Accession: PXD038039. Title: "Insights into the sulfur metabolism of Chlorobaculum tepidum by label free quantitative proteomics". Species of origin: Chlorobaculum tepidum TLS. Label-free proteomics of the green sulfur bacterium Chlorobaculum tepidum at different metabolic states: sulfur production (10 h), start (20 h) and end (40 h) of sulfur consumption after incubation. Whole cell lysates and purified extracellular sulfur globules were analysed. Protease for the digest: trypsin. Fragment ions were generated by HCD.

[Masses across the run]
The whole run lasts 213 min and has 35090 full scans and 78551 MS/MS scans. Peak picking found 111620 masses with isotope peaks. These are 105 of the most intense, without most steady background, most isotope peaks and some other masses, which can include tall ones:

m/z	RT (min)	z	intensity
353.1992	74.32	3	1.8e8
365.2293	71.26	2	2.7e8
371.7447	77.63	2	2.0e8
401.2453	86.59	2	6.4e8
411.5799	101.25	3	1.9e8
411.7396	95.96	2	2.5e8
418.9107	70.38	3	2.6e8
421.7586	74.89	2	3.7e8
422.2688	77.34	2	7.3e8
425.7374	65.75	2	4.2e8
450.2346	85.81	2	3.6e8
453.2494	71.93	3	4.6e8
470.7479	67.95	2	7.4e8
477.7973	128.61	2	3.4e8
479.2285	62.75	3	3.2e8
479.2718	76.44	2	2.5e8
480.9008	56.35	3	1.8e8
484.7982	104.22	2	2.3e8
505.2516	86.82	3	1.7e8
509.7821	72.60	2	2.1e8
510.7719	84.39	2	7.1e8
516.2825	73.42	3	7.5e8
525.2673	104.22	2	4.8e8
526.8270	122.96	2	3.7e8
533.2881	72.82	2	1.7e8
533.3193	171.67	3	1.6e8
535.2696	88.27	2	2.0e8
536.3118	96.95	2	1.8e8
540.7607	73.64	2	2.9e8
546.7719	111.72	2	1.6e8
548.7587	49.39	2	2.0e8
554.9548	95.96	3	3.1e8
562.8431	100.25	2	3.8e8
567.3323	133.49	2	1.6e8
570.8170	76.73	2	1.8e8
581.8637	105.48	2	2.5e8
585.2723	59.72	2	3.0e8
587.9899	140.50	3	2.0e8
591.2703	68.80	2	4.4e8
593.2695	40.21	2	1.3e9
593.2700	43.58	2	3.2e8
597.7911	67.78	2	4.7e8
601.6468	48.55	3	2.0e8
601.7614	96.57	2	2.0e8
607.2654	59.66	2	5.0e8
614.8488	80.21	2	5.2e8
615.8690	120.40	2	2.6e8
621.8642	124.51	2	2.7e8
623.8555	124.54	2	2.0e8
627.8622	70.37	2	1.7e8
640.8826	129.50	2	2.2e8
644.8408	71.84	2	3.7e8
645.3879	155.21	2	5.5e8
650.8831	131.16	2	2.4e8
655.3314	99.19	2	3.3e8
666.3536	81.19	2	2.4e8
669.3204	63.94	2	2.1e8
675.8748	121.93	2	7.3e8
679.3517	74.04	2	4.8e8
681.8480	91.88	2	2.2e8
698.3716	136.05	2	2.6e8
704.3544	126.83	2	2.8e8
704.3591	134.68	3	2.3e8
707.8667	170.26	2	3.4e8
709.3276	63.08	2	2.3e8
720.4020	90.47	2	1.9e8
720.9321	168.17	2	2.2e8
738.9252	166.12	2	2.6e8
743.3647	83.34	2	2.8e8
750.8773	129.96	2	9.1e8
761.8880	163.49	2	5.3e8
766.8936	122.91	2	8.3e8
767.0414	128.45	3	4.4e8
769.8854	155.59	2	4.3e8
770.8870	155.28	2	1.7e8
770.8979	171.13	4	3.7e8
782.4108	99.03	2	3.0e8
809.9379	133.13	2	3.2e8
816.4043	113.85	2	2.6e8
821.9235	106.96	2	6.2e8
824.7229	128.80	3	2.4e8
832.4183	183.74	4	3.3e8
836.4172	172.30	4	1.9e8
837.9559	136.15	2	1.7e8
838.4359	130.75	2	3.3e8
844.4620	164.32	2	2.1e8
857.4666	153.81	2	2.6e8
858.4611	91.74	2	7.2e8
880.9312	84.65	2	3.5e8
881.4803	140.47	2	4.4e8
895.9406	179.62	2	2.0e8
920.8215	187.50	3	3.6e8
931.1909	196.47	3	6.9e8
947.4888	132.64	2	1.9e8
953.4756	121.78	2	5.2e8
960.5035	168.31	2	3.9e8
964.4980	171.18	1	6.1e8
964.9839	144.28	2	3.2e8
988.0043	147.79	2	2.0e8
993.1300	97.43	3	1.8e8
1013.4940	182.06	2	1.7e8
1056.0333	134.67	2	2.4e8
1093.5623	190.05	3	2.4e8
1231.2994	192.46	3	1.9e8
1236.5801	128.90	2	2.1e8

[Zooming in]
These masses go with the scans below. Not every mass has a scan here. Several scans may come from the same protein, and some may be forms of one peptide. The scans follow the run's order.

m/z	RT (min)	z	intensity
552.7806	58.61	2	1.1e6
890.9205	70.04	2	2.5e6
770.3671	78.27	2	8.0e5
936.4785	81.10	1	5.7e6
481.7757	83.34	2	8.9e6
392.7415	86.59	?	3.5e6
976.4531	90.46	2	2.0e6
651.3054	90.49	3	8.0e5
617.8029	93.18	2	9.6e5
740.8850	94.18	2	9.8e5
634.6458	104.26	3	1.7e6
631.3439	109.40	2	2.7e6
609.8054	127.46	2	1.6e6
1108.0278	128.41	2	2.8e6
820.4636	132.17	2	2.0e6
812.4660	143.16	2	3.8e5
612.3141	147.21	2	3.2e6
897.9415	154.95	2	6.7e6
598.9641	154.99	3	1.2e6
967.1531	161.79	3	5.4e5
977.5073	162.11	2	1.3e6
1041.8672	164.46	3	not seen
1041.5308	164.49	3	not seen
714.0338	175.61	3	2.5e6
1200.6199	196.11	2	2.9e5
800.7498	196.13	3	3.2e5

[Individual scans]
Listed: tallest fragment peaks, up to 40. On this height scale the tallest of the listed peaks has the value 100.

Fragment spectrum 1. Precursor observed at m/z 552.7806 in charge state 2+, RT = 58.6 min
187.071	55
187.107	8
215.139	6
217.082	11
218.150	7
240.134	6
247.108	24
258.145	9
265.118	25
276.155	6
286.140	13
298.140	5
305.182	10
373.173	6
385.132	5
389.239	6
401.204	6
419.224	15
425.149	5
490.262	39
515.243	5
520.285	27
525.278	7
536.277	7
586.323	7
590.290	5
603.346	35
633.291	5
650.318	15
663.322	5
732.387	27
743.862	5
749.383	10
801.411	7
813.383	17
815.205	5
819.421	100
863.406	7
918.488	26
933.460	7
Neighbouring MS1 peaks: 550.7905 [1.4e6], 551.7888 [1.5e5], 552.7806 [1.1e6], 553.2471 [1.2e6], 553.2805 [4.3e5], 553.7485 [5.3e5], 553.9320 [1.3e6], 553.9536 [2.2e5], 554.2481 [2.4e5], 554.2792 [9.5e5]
Best candidate: GEVSEIANSAK (prob. 99%)
Explained peaks: 218.15 y2; 305.18 y3; 419.22 y4; 490.26 y5; 603.35 y6; 732.39 y7; 819.42 y8; 918.49 y9; 187.07 b2; 286.14 b3; 373.17 b4; 586.32 y6-NH3; 801.41 y8-H2O; 401.20 y8-H2O++; 258.15 a3; 187.11 VS internal; 217.08 SE internal
Looks chimeric with: EYYNM[+15.9949]LEK/2 at m/z 553.25, with 276.16 y2; 389.24 y3; 536.28 y4; 650.32 y5; 813.38 y6

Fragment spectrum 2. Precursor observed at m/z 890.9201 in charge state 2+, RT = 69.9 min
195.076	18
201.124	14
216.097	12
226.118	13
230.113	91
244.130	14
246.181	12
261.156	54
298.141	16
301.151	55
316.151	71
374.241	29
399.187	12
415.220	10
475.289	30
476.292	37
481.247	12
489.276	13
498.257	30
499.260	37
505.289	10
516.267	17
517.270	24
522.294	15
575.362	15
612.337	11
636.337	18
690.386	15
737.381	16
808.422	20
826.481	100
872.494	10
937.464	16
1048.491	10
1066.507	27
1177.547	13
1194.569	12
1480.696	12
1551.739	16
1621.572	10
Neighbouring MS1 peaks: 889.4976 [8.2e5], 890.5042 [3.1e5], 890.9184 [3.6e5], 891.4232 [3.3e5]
Best candidate: TQAANTQEEATNFEVK (prob. 99%)
Explained peaks: 246.18 y2; 522.29 y4; 636.34 y5; 737.38 y6; 808.42 y7; 937.46 y8; 1066.51 y9; 1194.57 y10; 1480.70 y13; 1551.74 y14; 230.11 b2; 301.15 b3; 1048.49 y9-H2O; 1177.55 y10-NH3

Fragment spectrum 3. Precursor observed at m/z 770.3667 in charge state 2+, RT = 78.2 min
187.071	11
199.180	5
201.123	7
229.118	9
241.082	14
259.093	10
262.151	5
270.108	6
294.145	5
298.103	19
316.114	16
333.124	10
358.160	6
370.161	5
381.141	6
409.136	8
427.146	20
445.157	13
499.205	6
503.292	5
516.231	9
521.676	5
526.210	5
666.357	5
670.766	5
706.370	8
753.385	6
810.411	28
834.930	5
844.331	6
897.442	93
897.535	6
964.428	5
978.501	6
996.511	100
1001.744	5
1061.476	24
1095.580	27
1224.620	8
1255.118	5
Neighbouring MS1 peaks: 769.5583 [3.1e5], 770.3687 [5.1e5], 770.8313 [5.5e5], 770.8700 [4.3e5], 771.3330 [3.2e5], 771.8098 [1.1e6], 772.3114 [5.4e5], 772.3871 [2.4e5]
Best candidate: EGEEVVSGSYGAISR (prob. 99%)
Explained peaks: 262.15 y2; 503.29 y5; 666.36 y6; 753.39 y7; 810.41 y8; 897.44 y9; 996.51 y10; 1095.58 y11; 1224.62 y12; 187.07 b2; 316.11 b3; 445.16 b4; 978.50 y10-H2O; 298.10 b3-H2O; 427.15 b4-H2O; 526.21 b5-H2O; 201.12 IS internal; 229.12 EV internal; 241.08 EE-H2O internal; 259.09 EE internal; 358.16 EEV internal

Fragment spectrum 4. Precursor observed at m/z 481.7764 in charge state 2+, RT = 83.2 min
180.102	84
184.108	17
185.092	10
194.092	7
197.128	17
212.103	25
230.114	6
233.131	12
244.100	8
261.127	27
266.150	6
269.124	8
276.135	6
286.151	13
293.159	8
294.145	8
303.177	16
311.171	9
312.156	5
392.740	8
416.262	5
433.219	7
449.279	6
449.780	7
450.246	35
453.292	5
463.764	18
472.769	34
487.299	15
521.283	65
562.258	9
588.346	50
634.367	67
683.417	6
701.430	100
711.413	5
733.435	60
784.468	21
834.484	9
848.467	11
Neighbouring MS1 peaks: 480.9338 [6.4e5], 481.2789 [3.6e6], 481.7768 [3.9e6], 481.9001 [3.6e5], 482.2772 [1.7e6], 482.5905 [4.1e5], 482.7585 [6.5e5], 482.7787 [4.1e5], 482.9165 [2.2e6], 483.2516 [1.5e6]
Best candidate: QTVLAFQR (prob. 99%)
Explained peaks: 303.18 y2; 450.25 y3; 521.28 y4; 634.37 y5; 733.44 y6; 834.48 y7; 230.11 b2; 286.15 y2-NH3; 433.22 y3-NH3; 212.10 b2-H2O; 311.17 b3-H2O; 312.16 b3-NH3; 472.77 precursor-H2O++; 276.14 FQ internal
Looks chimeric with: IM[+15.9949]LTAIQR/2 at m/z 481.28, with 261.13 b2; 416.26 y3; 487.30 y4; 588.35 y5; 701.43 y6; 848.47 y7

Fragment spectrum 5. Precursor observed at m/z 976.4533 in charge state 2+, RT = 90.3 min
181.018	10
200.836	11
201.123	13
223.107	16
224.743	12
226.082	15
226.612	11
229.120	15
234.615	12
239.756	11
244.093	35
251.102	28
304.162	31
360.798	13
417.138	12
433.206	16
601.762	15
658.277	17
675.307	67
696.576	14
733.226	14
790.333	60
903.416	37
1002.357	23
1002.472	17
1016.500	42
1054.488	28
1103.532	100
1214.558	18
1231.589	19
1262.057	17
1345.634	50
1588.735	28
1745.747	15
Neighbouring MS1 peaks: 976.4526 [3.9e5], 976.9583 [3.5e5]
Best candidate: YSIDQNQSLLDQNEER (prob. 99%)
Explained peaks: 304.16 y2; 433.21 y3; 675.31 y5; 790.33 y6; 903.42 y7; 1016.50 y8; 1103.53 y9; 1231.59 y10; 1345.63 y11; 1588.74 y13; 251.10 b2; 658.28 y5-NH3; 1214.56 y10-NH3; 223.11 a2; 201.12 SI internal; 229.12 ID internal; 244.09 DQ internal

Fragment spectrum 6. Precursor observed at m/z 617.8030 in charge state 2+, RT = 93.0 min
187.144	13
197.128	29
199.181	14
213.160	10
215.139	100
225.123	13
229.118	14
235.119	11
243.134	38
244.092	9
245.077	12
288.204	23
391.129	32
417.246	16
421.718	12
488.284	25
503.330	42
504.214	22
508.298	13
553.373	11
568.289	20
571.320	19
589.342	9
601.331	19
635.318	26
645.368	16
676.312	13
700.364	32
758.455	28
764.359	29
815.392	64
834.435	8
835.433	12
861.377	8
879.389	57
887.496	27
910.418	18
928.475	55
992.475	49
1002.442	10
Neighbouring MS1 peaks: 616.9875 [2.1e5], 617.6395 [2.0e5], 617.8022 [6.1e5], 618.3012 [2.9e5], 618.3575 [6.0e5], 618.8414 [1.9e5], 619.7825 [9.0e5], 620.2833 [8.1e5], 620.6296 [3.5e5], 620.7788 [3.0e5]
Best candidate: ELLDEM[+15.9949]AELR (prob. 99%)
Explained peaks: 288.20 y2; 417.25 y3; 488.28 y4; 635.32 y5; 764.36 y6; 879.39 y7; 992.48 y8; 243.13 b2; 571.32 y5-CH4SO; 700.36 y6-CH4SO; 815.39 y7-CH4SO; 861.38 y7-H2O; 928.48 y8-CH4SO; 225.12 b2-H2O; 215.14 a2

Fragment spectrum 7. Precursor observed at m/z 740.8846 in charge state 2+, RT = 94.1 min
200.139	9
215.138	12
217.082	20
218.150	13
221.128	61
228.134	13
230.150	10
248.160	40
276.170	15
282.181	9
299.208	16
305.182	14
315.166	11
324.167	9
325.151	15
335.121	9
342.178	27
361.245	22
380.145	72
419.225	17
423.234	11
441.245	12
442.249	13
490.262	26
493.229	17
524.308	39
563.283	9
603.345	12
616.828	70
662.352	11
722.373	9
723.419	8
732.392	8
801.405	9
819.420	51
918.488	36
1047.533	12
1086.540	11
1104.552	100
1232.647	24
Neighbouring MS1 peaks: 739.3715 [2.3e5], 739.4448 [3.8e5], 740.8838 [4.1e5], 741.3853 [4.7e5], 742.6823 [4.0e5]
Against scan 1, this peptide measures about 376.21 Da heavier. Shared peaks include that scan's y2, y3, y4, y5, y6, y7, y8 and y9. Shifted by that mass: that scan's b2 to 563.28 (b5 here), b3 to 662.35 (b6 here).
Best candidate: TFKGEVSEIANSAK (prob. 99%)
Explained peaks: 218.15 y2; 305.18 y3; 419.23 y4; 490.26 y5; 603.35 y6; 732.39 y7; 819.42 y8; 918.49 y9; 1047.53 y10; 1104.55 y11; 1232.65 y12; 616.83 y12++; 563.28 b5; 662.35 b6; 200.14 y2-H2O; 801.41 y8-H2O; 1086.54 y11-H2O; 221.13 a2; 217.08 SE internal; 276.17 FK internal; 315.17 KGE internal

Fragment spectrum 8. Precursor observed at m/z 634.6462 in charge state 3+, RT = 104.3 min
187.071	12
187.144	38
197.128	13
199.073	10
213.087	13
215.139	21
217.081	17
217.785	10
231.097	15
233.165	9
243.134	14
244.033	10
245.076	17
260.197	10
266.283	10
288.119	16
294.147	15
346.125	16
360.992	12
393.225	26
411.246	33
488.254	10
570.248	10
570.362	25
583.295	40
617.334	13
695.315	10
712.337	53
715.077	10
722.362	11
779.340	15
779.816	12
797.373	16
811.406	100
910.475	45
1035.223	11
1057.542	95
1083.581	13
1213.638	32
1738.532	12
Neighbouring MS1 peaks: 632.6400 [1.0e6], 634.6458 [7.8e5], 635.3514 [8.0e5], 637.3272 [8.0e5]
Best candidate: LTDETEGVFVVEGDHVR (prob. 99%)
Explained peaks: 411.25 y3; 583.30 y5; 712.34 y6; 811.41 y7; 910.48 y8; 1057.54 y9; 1213.64 y11; 722.36 y13++; 215.14 b2; 695.32 y6-NH3; 197.13 b2-H2O; 187.14 a2; 187.07 EG internal; 199.07 TD-H2O internal; 213.09 ET-H2O internal; 217.08 TD internal; 231.10 ET internal; 245.08 DE internal; 288.12 TEG internal; 346.13 TDE internal

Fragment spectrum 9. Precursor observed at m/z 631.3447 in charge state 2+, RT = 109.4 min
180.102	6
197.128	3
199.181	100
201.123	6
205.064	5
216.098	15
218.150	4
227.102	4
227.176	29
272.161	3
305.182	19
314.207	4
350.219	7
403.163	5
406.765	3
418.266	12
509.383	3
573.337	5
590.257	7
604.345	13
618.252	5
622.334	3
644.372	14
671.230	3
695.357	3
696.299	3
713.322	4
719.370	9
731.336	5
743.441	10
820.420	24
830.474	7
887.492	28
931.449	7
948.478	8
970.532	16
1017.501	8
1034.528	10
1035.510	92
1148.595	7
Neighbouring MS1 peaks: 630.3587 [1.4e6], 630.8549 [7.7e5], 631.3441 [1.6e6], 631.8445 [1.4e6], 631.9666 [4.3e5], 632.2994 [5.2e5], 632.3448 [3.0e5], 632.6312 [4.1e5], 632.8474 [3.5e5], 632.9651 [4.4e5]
Best candidate: LISQTDWLSAK (prob. 99%)
Explained peaks: 218.15 y2; 305.18 y3; 418.27 y4; 604.35 y5; 719.37 y6; 820.42 y7; 948.48 y8; 1035.51 y9; 1148.60 y10; 227.18 b2; 314.21 b3; 201.12 y2-NH3; 931.45 y8-NH3; 1017.50 y9-H2O; 199.18 a2; 622.33 precursor-H2O++; 216.10 SQ internal; 272.16 LSA internal; 403.16 TDW internal

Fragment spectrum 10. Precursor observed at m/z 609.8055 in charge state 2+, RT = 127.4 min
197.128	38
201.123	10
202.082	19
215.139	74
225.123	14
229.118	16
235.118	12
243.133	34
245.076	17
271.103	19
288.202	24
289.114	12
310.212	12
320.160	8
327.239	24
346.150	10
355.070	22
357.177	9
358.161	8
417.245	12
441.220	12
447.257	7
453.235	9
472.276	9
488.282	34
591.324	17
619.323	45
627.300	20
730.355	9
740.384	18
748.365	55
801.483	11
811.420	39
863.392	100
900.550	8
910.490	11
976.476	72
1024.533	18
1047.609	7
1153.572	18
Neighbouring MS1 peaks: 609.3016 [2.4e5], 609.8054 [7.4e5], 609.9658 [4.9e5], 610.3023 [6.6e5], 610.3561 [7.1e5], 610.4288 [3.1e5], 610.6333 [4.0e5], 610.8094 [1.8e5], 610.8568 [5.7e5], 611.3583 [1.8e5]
Compared with scan 6, the neutral mass is about 15.99 Da lighter. The peaks in common include scan 6's b2, y2, y3 and y4. Moved by the same mass: scan 6's y5 to 619.32, y6 to 748.37, y7 to 863.39, y8 to 976.48.
Best candidate: ELLDEMAELR (prob. 99%)
Explained peaks: 288.20 y2; 417.25 y3; 488.28 y4; 619.32 y5; 748.37 y6; 863.39 y7; 976.48 y8; 243.13 b2; 730.36 y6-H2O; 225.12 b2-H2O; 453.24 b4-H2O; 215.14 a2; 201.12 LD-CO internal; 229.12 LD internal; 245.08 DE internal; 358.16 LDE internal
Looks chimeric with: SNSIAAMENVALWHER/3 at m/z 609.97, with 202.08 b2; 289.11 b3; 441.22 y3; 627.30 y4; 740.38 y5; 811.42 y6; 910.49 y7; 1024.53 y8; 1153.57 y9

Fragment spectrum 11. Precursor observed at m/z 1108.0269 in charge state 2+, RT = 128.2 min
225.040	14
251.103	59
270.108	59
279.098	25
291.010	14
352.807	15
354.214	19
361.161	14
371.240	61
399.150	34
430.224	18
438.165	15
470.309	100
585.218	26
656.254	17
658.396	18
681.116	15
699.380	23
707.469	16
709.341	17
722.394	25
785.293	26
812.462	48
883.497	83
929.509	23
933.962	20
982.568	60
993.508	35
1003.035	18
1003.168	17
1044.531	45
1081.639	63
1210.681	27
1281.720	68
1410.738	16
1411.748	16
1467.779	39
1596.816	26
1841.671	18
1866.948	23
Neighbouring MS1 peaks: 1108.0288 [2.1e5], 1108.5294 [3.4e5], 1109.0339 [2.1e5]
Best candidate: DYAPGDEGEAEVVALNDVPVR (prob. 99%)
Explained peaks: 371.24 y3; 470.31 y4; 699.38 y6; 812.46 y7; 883.50 y8; 982.57 y9; 1081.64 y10; 1210.68 y11; 1281.72 y12; 1467.78 y14; 1596.82 y15; 279.10 b2; 354.21 y3-NH3; 251.10 a2; 270.11 PGD internal; 399.15 PGDE internal; 585.22 PGDEGE internal

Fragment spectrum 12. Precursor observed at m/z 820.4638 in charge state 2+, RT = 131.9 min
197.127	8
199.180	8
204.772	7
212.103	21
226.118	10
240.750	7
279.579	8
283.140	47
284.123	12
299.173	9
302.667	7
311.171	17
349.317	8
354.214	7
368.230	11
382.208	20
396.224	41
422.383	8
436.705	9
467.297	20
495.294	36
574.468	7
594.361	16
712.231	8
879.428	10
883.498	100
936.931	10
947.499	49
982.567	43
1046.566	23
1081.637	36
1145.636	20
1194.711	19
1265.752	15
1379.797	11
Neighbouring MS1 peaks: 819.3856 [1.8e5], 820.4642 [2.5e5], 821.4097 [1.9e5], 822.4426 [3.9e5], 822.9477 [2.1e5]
Best candidate: VPNALVVPIQSVTM[+15.9949]R (prob. 90%)
Explained peaks: 947.50 y8; 1046.57 y9; 1145.64 y10; 197.13 b2; 311.17 b3; 382.21 b4; 495.29 b5; 594.36 b6; 883.50 y8-CH4SO; 982.57 y9-CH4SO; 1081.64 y10-CH4SO; 1265.75 y12-CH4SO; 1379.80 y13-CH4SO; 354.21 a4; 467.30 a5; 283.14 PNA internal; 299.17 NAL internal; 396.22 PNAL internal

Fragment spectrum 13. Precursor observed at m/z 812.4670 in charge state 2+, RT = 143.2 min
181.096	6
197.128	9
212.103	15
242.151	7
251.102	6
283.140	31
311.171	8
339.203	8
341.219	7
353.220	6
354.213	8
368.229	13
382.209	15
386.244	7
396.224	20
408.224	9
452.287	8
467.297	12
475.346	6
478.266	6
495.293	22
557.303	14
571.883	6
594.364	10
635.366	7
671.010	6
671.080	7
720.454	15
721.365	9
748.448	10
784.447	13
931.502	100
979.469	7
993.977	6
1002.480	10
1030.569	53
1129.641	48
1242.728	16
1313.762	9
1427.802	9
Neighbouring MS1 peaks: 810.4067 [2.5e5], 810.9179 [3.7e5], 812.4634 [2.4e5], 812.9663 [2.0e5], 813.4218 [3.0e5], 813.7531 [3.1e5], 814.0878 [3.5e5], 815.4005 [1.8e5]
Relative to scan 12, this peptide measures about 15.99 Da lighter. The peaks in common include scan 12's b2, b3, b4, b5 and b6. Moved by the same mass: that scan's y8 to 931.50, y9 to 1030.57, y10 to 1129.64.
Best candidate: VPNALVVPIQSVTMR (prob. 99%)
Explained peaks: 721.37 y6; 931.50 y8; 1030.57 y9; 1129.64 y10; 1242.73 y11; 1313.76 y12; 1427.80 y13; 197.13 b2; 311.17 b3; 382.21 b4; 495.29 b5; 594.36 b6; 478.27 b5-NH3; 354.21 a4; 467.30 a5; 212.10 PN internal; 242.15 IQ internal; 283.14 PNA internal; 339.20 PIQ internal; 396.22 PNAL internal

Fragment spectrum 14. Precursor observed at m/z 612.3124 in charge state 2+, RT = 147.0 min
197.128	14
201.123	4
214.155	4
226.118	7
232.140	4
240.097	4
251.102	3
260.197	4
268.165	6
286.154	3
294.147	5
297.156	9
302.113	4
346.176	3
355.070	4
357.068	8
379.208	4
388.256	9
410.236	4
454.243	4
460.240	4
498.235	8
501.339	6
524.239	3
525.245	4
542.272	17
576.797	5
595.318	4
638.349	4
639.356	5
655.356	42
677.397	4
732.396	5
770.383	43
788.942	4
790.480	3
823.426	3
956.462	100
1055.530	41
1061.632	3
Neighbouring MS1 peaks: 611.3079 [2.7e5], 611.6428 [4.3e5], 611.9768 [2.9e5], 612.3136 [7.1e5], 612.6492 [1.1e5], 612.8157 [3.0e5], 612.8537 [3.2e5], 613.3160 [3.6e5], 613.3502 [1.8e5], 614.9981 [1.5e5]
Best candidate: APVWDIYFGR (prob. 99%)
Explained peaks: 232.14 y2; 379.21 y3; 542.27 y4; 655.36 y5; 770.38 y6; 956.46 y7; 1055.53 y8; 576.80 y9++; 268.17 b3; 454.24 b4; 525.25 y4-NH3; 197.13 PV internal; 286.15 VW internal; 302.11 WD internal; 498.24 PVWD internal

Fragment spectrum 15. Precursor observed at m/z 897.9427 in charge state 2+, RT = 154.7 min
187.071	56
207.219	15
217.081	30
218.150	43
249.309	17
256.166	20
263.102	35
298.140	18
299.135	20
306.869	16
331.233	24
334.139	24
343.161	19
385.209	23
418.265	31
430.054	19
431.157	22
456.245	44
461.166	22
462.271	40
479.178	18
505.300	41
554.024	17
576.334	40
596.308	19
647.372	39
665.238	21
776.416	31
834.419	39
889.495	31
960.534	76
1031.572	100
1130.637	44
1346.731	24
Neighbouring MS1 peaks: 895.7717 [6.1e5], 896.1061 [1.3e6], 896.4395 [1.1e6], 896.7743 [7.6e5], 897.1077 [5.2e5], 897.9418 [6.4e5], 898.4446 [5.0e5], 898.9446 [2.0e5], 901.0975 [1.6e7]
Best candidate: GEFDSEVAALEAASSIAK (prob. 99%)
Explained peaks: 218.15 y2; 331.23 y3; 418.27 y4; 505.30 y5; 576.33 y6; 647.37 y7; 776.42 y8; 889.50 y9; 960.53 y10; 1031.57 y11; 1130.64 y12; 187.07 b2; 334.14 b3; 665.24 b6; 431.16 b4-H2O; 217.08 SE internal; 256.17 AAL internal; 263.10 FD internal; 385.21 AALE internal; 479.18 EFDS internal

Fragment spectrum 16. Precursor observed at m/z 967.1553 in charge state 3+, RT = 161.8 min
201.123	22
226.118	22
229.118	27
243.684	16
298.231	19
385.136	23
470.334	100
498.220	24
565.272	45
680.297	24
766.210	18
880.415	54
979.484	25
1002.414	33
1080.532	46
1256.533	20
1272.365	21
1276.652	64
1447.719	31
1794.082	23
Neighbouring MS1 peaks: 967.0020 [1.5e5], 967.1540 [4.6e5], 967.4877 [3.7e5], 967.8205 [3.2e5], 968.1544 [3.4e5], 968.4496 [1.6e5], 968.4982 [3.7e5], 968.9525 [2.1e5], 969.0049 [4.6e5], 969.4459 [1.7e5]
Best candidate: VEVNENDIVNVQVGNPVTVTVDAFGDR (prob. 90%)
Explained peaks: 565.27 y5; 680.30 y6; 880.42 y8; 979.48 y9; 1080.53 y10; 1276.65 y12; 1447.72 y14; 229.12 b2; 201.12 a2

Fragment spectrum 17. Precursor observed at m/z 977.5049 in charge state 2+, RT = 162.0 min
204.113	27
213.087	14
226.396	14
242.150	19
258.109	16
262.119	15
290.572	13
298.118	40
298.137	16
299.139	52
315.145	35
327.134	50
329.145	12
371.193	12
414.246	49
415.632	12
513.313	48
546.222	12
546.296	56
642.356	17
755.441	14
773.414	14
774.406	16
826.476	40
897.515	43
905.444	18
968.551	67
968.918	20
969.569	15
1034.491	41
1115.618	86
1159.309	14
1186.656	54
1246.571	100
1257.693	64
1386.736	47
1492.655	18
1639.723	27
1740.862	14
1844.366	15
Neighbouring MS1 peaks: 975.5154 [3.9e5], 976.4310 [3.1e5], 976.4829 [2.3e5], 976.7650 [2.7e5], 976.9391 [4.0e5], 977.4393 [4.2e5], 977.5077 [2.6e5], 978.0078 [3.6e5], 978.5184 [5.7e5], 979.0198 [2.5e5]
Best candidate: YYLQEAAFAAALEVPAAR (prob. 99%)
Explained peaks: 414.25 y4; 513.31 y5; 642.36 y6; 755.44 y7; 826.48 y8; 897.52 y9; 968.55 y10; 1115.62 y11; 1186.66 y12; 1257.69 y13; 1386.74 y14; 327.13 b2; 299.14 a2; 242.15 LQ internal; 258.11 QE internal; 329.15 QEA internal; 371.19 LQE internal
Looks chimeric with: WQFNMPDEMLDAVSNR/2 at m/z 976.94, with 315.15 b2; 546.30 y5; 774.41 y7; 905.44 y8; 1034.49 y9; 1246.57 y11

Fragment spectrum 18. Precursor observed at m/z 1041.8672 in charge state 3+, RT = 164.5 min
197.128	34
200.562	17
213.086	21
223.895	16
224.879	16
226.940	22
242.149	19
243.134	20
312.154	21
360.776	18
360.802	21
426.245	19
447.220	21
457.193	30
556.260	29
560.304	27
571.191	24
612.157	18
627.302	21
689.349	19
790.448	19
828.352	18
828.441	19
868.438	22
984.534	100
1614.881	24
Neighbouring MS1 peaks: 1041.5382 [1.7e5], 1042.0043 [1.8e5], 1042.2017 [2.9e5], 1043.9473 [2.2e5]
Best candidate: IQPETEVAMSPDVSGEIIELPVVEGQEVK selected as M+1 (prob. 60%)
Explained peaks: 560.30 y5; 689.35 y6; 984.53 y9; 242.15 b2; 868.44 b8; 312.15 PDV internal; 457.19 PETE internal; 556.26 PETEV internal; 627.30 PETEVA internal

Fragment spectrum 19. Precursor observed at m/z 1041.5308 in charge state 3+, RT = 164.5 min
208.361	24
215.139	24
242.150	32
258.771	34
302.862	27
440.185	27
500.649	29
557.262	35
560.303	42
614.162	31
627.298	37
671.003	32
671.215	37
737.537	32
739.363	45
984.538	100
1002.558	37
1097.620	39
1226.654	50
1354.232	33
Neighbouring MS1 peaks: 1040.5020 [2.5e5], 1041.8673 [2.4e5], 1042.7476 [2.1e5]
Best candidate: IQPETEVAMSPDVSGEIIELPVVEGQEVK (prob. 60%)
Explained peaks: 560.30 y5; 984.54 y9; 1097.62 y10; 1226.65 y11; 242.15 b2; 627.30 PETEVA internal

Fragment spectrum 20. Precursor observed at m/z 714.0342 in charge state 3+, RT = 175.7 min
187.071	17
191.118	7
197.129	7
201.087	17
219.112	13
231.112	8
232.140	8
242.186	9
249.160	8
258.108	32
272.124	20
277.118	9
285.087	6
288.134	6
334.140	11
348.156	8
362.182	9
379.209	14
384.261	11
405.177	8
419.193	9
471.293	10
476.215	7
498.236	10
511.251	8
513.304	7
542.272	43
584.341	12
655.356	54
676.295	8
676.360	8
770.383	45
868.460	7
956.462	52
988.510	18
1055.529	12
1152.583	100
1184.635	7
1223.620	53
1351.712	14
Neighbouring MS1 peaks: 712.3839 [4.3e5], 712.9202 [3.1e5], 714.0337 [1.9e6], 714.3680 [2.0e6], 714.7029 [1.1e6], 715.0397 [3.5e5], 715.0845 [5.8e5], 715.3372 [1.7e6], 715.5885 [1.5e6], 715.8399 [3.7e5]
Against scan 14, this peptide measures about 916.47 Da heavier. Recurring here: scan 14's y2, y3, y4, y5, y6, y7 and y8. Shifted by that mass: that scan's b3 to 1184.64 (b12 here).
Best candidate: AGEFAEALKAPVWDIYFGR (prob. 99%)
Explained peaks: 232.14 y2; 379.21 y3; 542.27 y4; 655.36 y5; 770.38 y6; 956.46 y7; 1055.53 y8; 1152.58 y9; 1223.62 y10; 1351.71 y11; 676.36 y11++; 868.46 y15++; 258.11 b3; 405.18 b4; 476.22 b5; 676.30 b7; 988.51 b10; 1184.64 b12; 362.18 y3-NH3; 187.07 GE internal; 191.12 FA-CO internal; 197.13 PV internal; 201.09 AE internal; 219.11 FA internal; 242.19 LK internal; 272.12 AEA internal; 277.12 EF internal; 334.14 GEF internal; 348.16 EFA internal; 384.26 ALKA internal; 419.19 FAEA internal; 498.24 PVWD internal

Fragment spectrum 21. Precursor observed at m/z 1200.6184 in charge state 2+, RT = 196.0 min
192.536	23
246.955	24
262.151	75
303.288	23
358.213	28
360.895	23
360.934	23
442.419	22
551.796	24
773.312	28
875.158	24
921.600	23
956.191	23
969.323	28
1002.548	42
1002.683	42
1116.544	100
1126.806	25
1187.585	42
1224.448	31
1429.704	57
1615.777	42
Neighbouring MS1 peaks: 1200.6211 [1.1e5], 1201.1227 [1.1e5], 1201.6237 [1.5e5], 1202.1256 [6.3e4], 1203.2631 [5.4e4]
Best candidate: SNPFILLWLEAPLQSWGADSR (prob. 90%)
Explained peaks: 262.15 y2; 1116.54 y10; 1187.59 y11; 1429.70 y13; 1615.78 y14; 358.21 PFI internal

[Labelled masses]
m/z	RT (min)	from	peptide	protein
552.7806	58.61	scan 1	GEVSEIANSAK	Membrane fusion efflux protein, putative (Q8KCR5)
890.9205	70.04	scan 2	TQAANTQEEATNFEVK	Membrane fusion efflux protein, putative (Q8KCR5)
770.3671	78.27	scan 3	EGEEVVSGSYGAISR	Membrane fusion efflux protein, putative (Q8KCR5)
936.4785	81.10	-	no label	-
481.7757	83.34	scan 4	QTVLAFQR	CRISPR-associated protein, CT1976 family (Q8KB22)
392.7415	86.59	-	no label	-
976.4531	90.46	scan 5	YSIDQNQSLLDQNEER	Membrane fusion efflux protein, putative (Q8KCR5)
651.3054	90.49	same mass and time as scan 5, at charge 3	YSIDQNQSLLDQNEER	Membrane fusion efflux protein, putative (Q8KCR5)
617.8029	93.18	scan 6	ELLDEM[+15.9949]AELR	CRISPR-associated protein, CT1976 family (Q8KB22)
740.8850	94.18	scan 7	TFKGEVSEIANSAK	Membrane fusion efflux protein, putative (Q8KCR5)
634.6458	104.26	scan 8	LTDETEGVFVVEGDHVR	Membrane fusion efflux protein, putative (Q8KCR5)
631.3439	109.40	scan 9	LISQTDWLSAK	Membrane fusion efflux protein, putative (Q8KCR5)
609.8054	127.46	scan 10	ELLDEMAELR	CRISPR-associated protein, CT1976 family (Q8KB22)
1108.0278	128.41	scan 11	DYAPGDEGEAEVVALNDVPVR	CRISPR-associated protein, CT1976 family (Q8KB22)
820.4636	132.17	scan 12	VPNALVVPIQSVTM[+15.9949]R	Membrane fusion efflux protein, putative (Q8KCR5)
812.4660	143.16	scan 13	VPNALVVPIQSVTMR	Membrane fusion efflux protein, putative (Q8KCR5)
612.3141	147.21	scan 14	APVWDIYFGR	CRISPR-associated protein, CT1976 family (Q8KB22)
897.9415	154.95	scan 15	GEFDSEVAALEAASSIAK	CRISPR-associated protein, CT1976 family (Q8KB22)
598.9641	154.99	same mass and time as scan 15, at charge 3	GEFDSEVAALEAASSIAK	CRISPR-associated protein, CT1976 family (Q8KB22)
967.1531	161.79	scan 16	VEVNENDIVNVQVGNPVTVTVDAFGDR	Membrane fusion efflux protein, putative (Q8KCR5)
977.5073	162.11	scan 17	YYLQEAAFAAALEVPAAR	CRISPR-associated protein, CT1976 family (Q8KB22)
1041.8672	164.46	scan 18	IQPETEVAMSPDVSGEIIELPVVEGQEVK selected as M+1 (uncertain)	Membrane fusion efflux protein, putative (Q8KCR5), if the peptide is right
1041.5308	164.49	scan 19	IQPETEVAMSPDVSGEIIELPVVEGQEVK (uncertain)	Membrane fusion efflux protein, putative (Q8KCR5), if the peptide is right
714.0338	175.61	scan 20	AGEFAEALKAPVWDIYFGR	CRISPR-associated protein, CT1976 family (Q8KB22)
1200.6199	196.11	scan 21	SNPFILLWLEAPLQSWGADSR	CRISPR-associated protein, CT1976 family (Q8KB22)
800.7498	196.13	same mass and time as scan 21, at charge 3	SNPFILLWLEAPLQSWGADSR	CRISPR-associated protein, CT1976 family (Q8KB22)

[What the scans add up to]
- Scans 1, 2, 3, 5, 7, 8, 9, 12, 13 and 16: 9 peptides of Membrane fusion efflux protein, putative (CT1348, Q8KCR5). These scans cover residues 144-154, 169-184, 233-289, 314-328, 356-372 and 394-408 of its 422 residues. Scans 18 and 19 may belong here too.
- Scans 4, 6, 10, 11, 14, 15, 17, 20 and 21: 8 peptides of CRISPR-associated protein, CT1976 family (CT1976, Q8KB22). These scans cover residues 2-22, 53-70, 120-156, 168-185 and 197-217 of its 238 residues.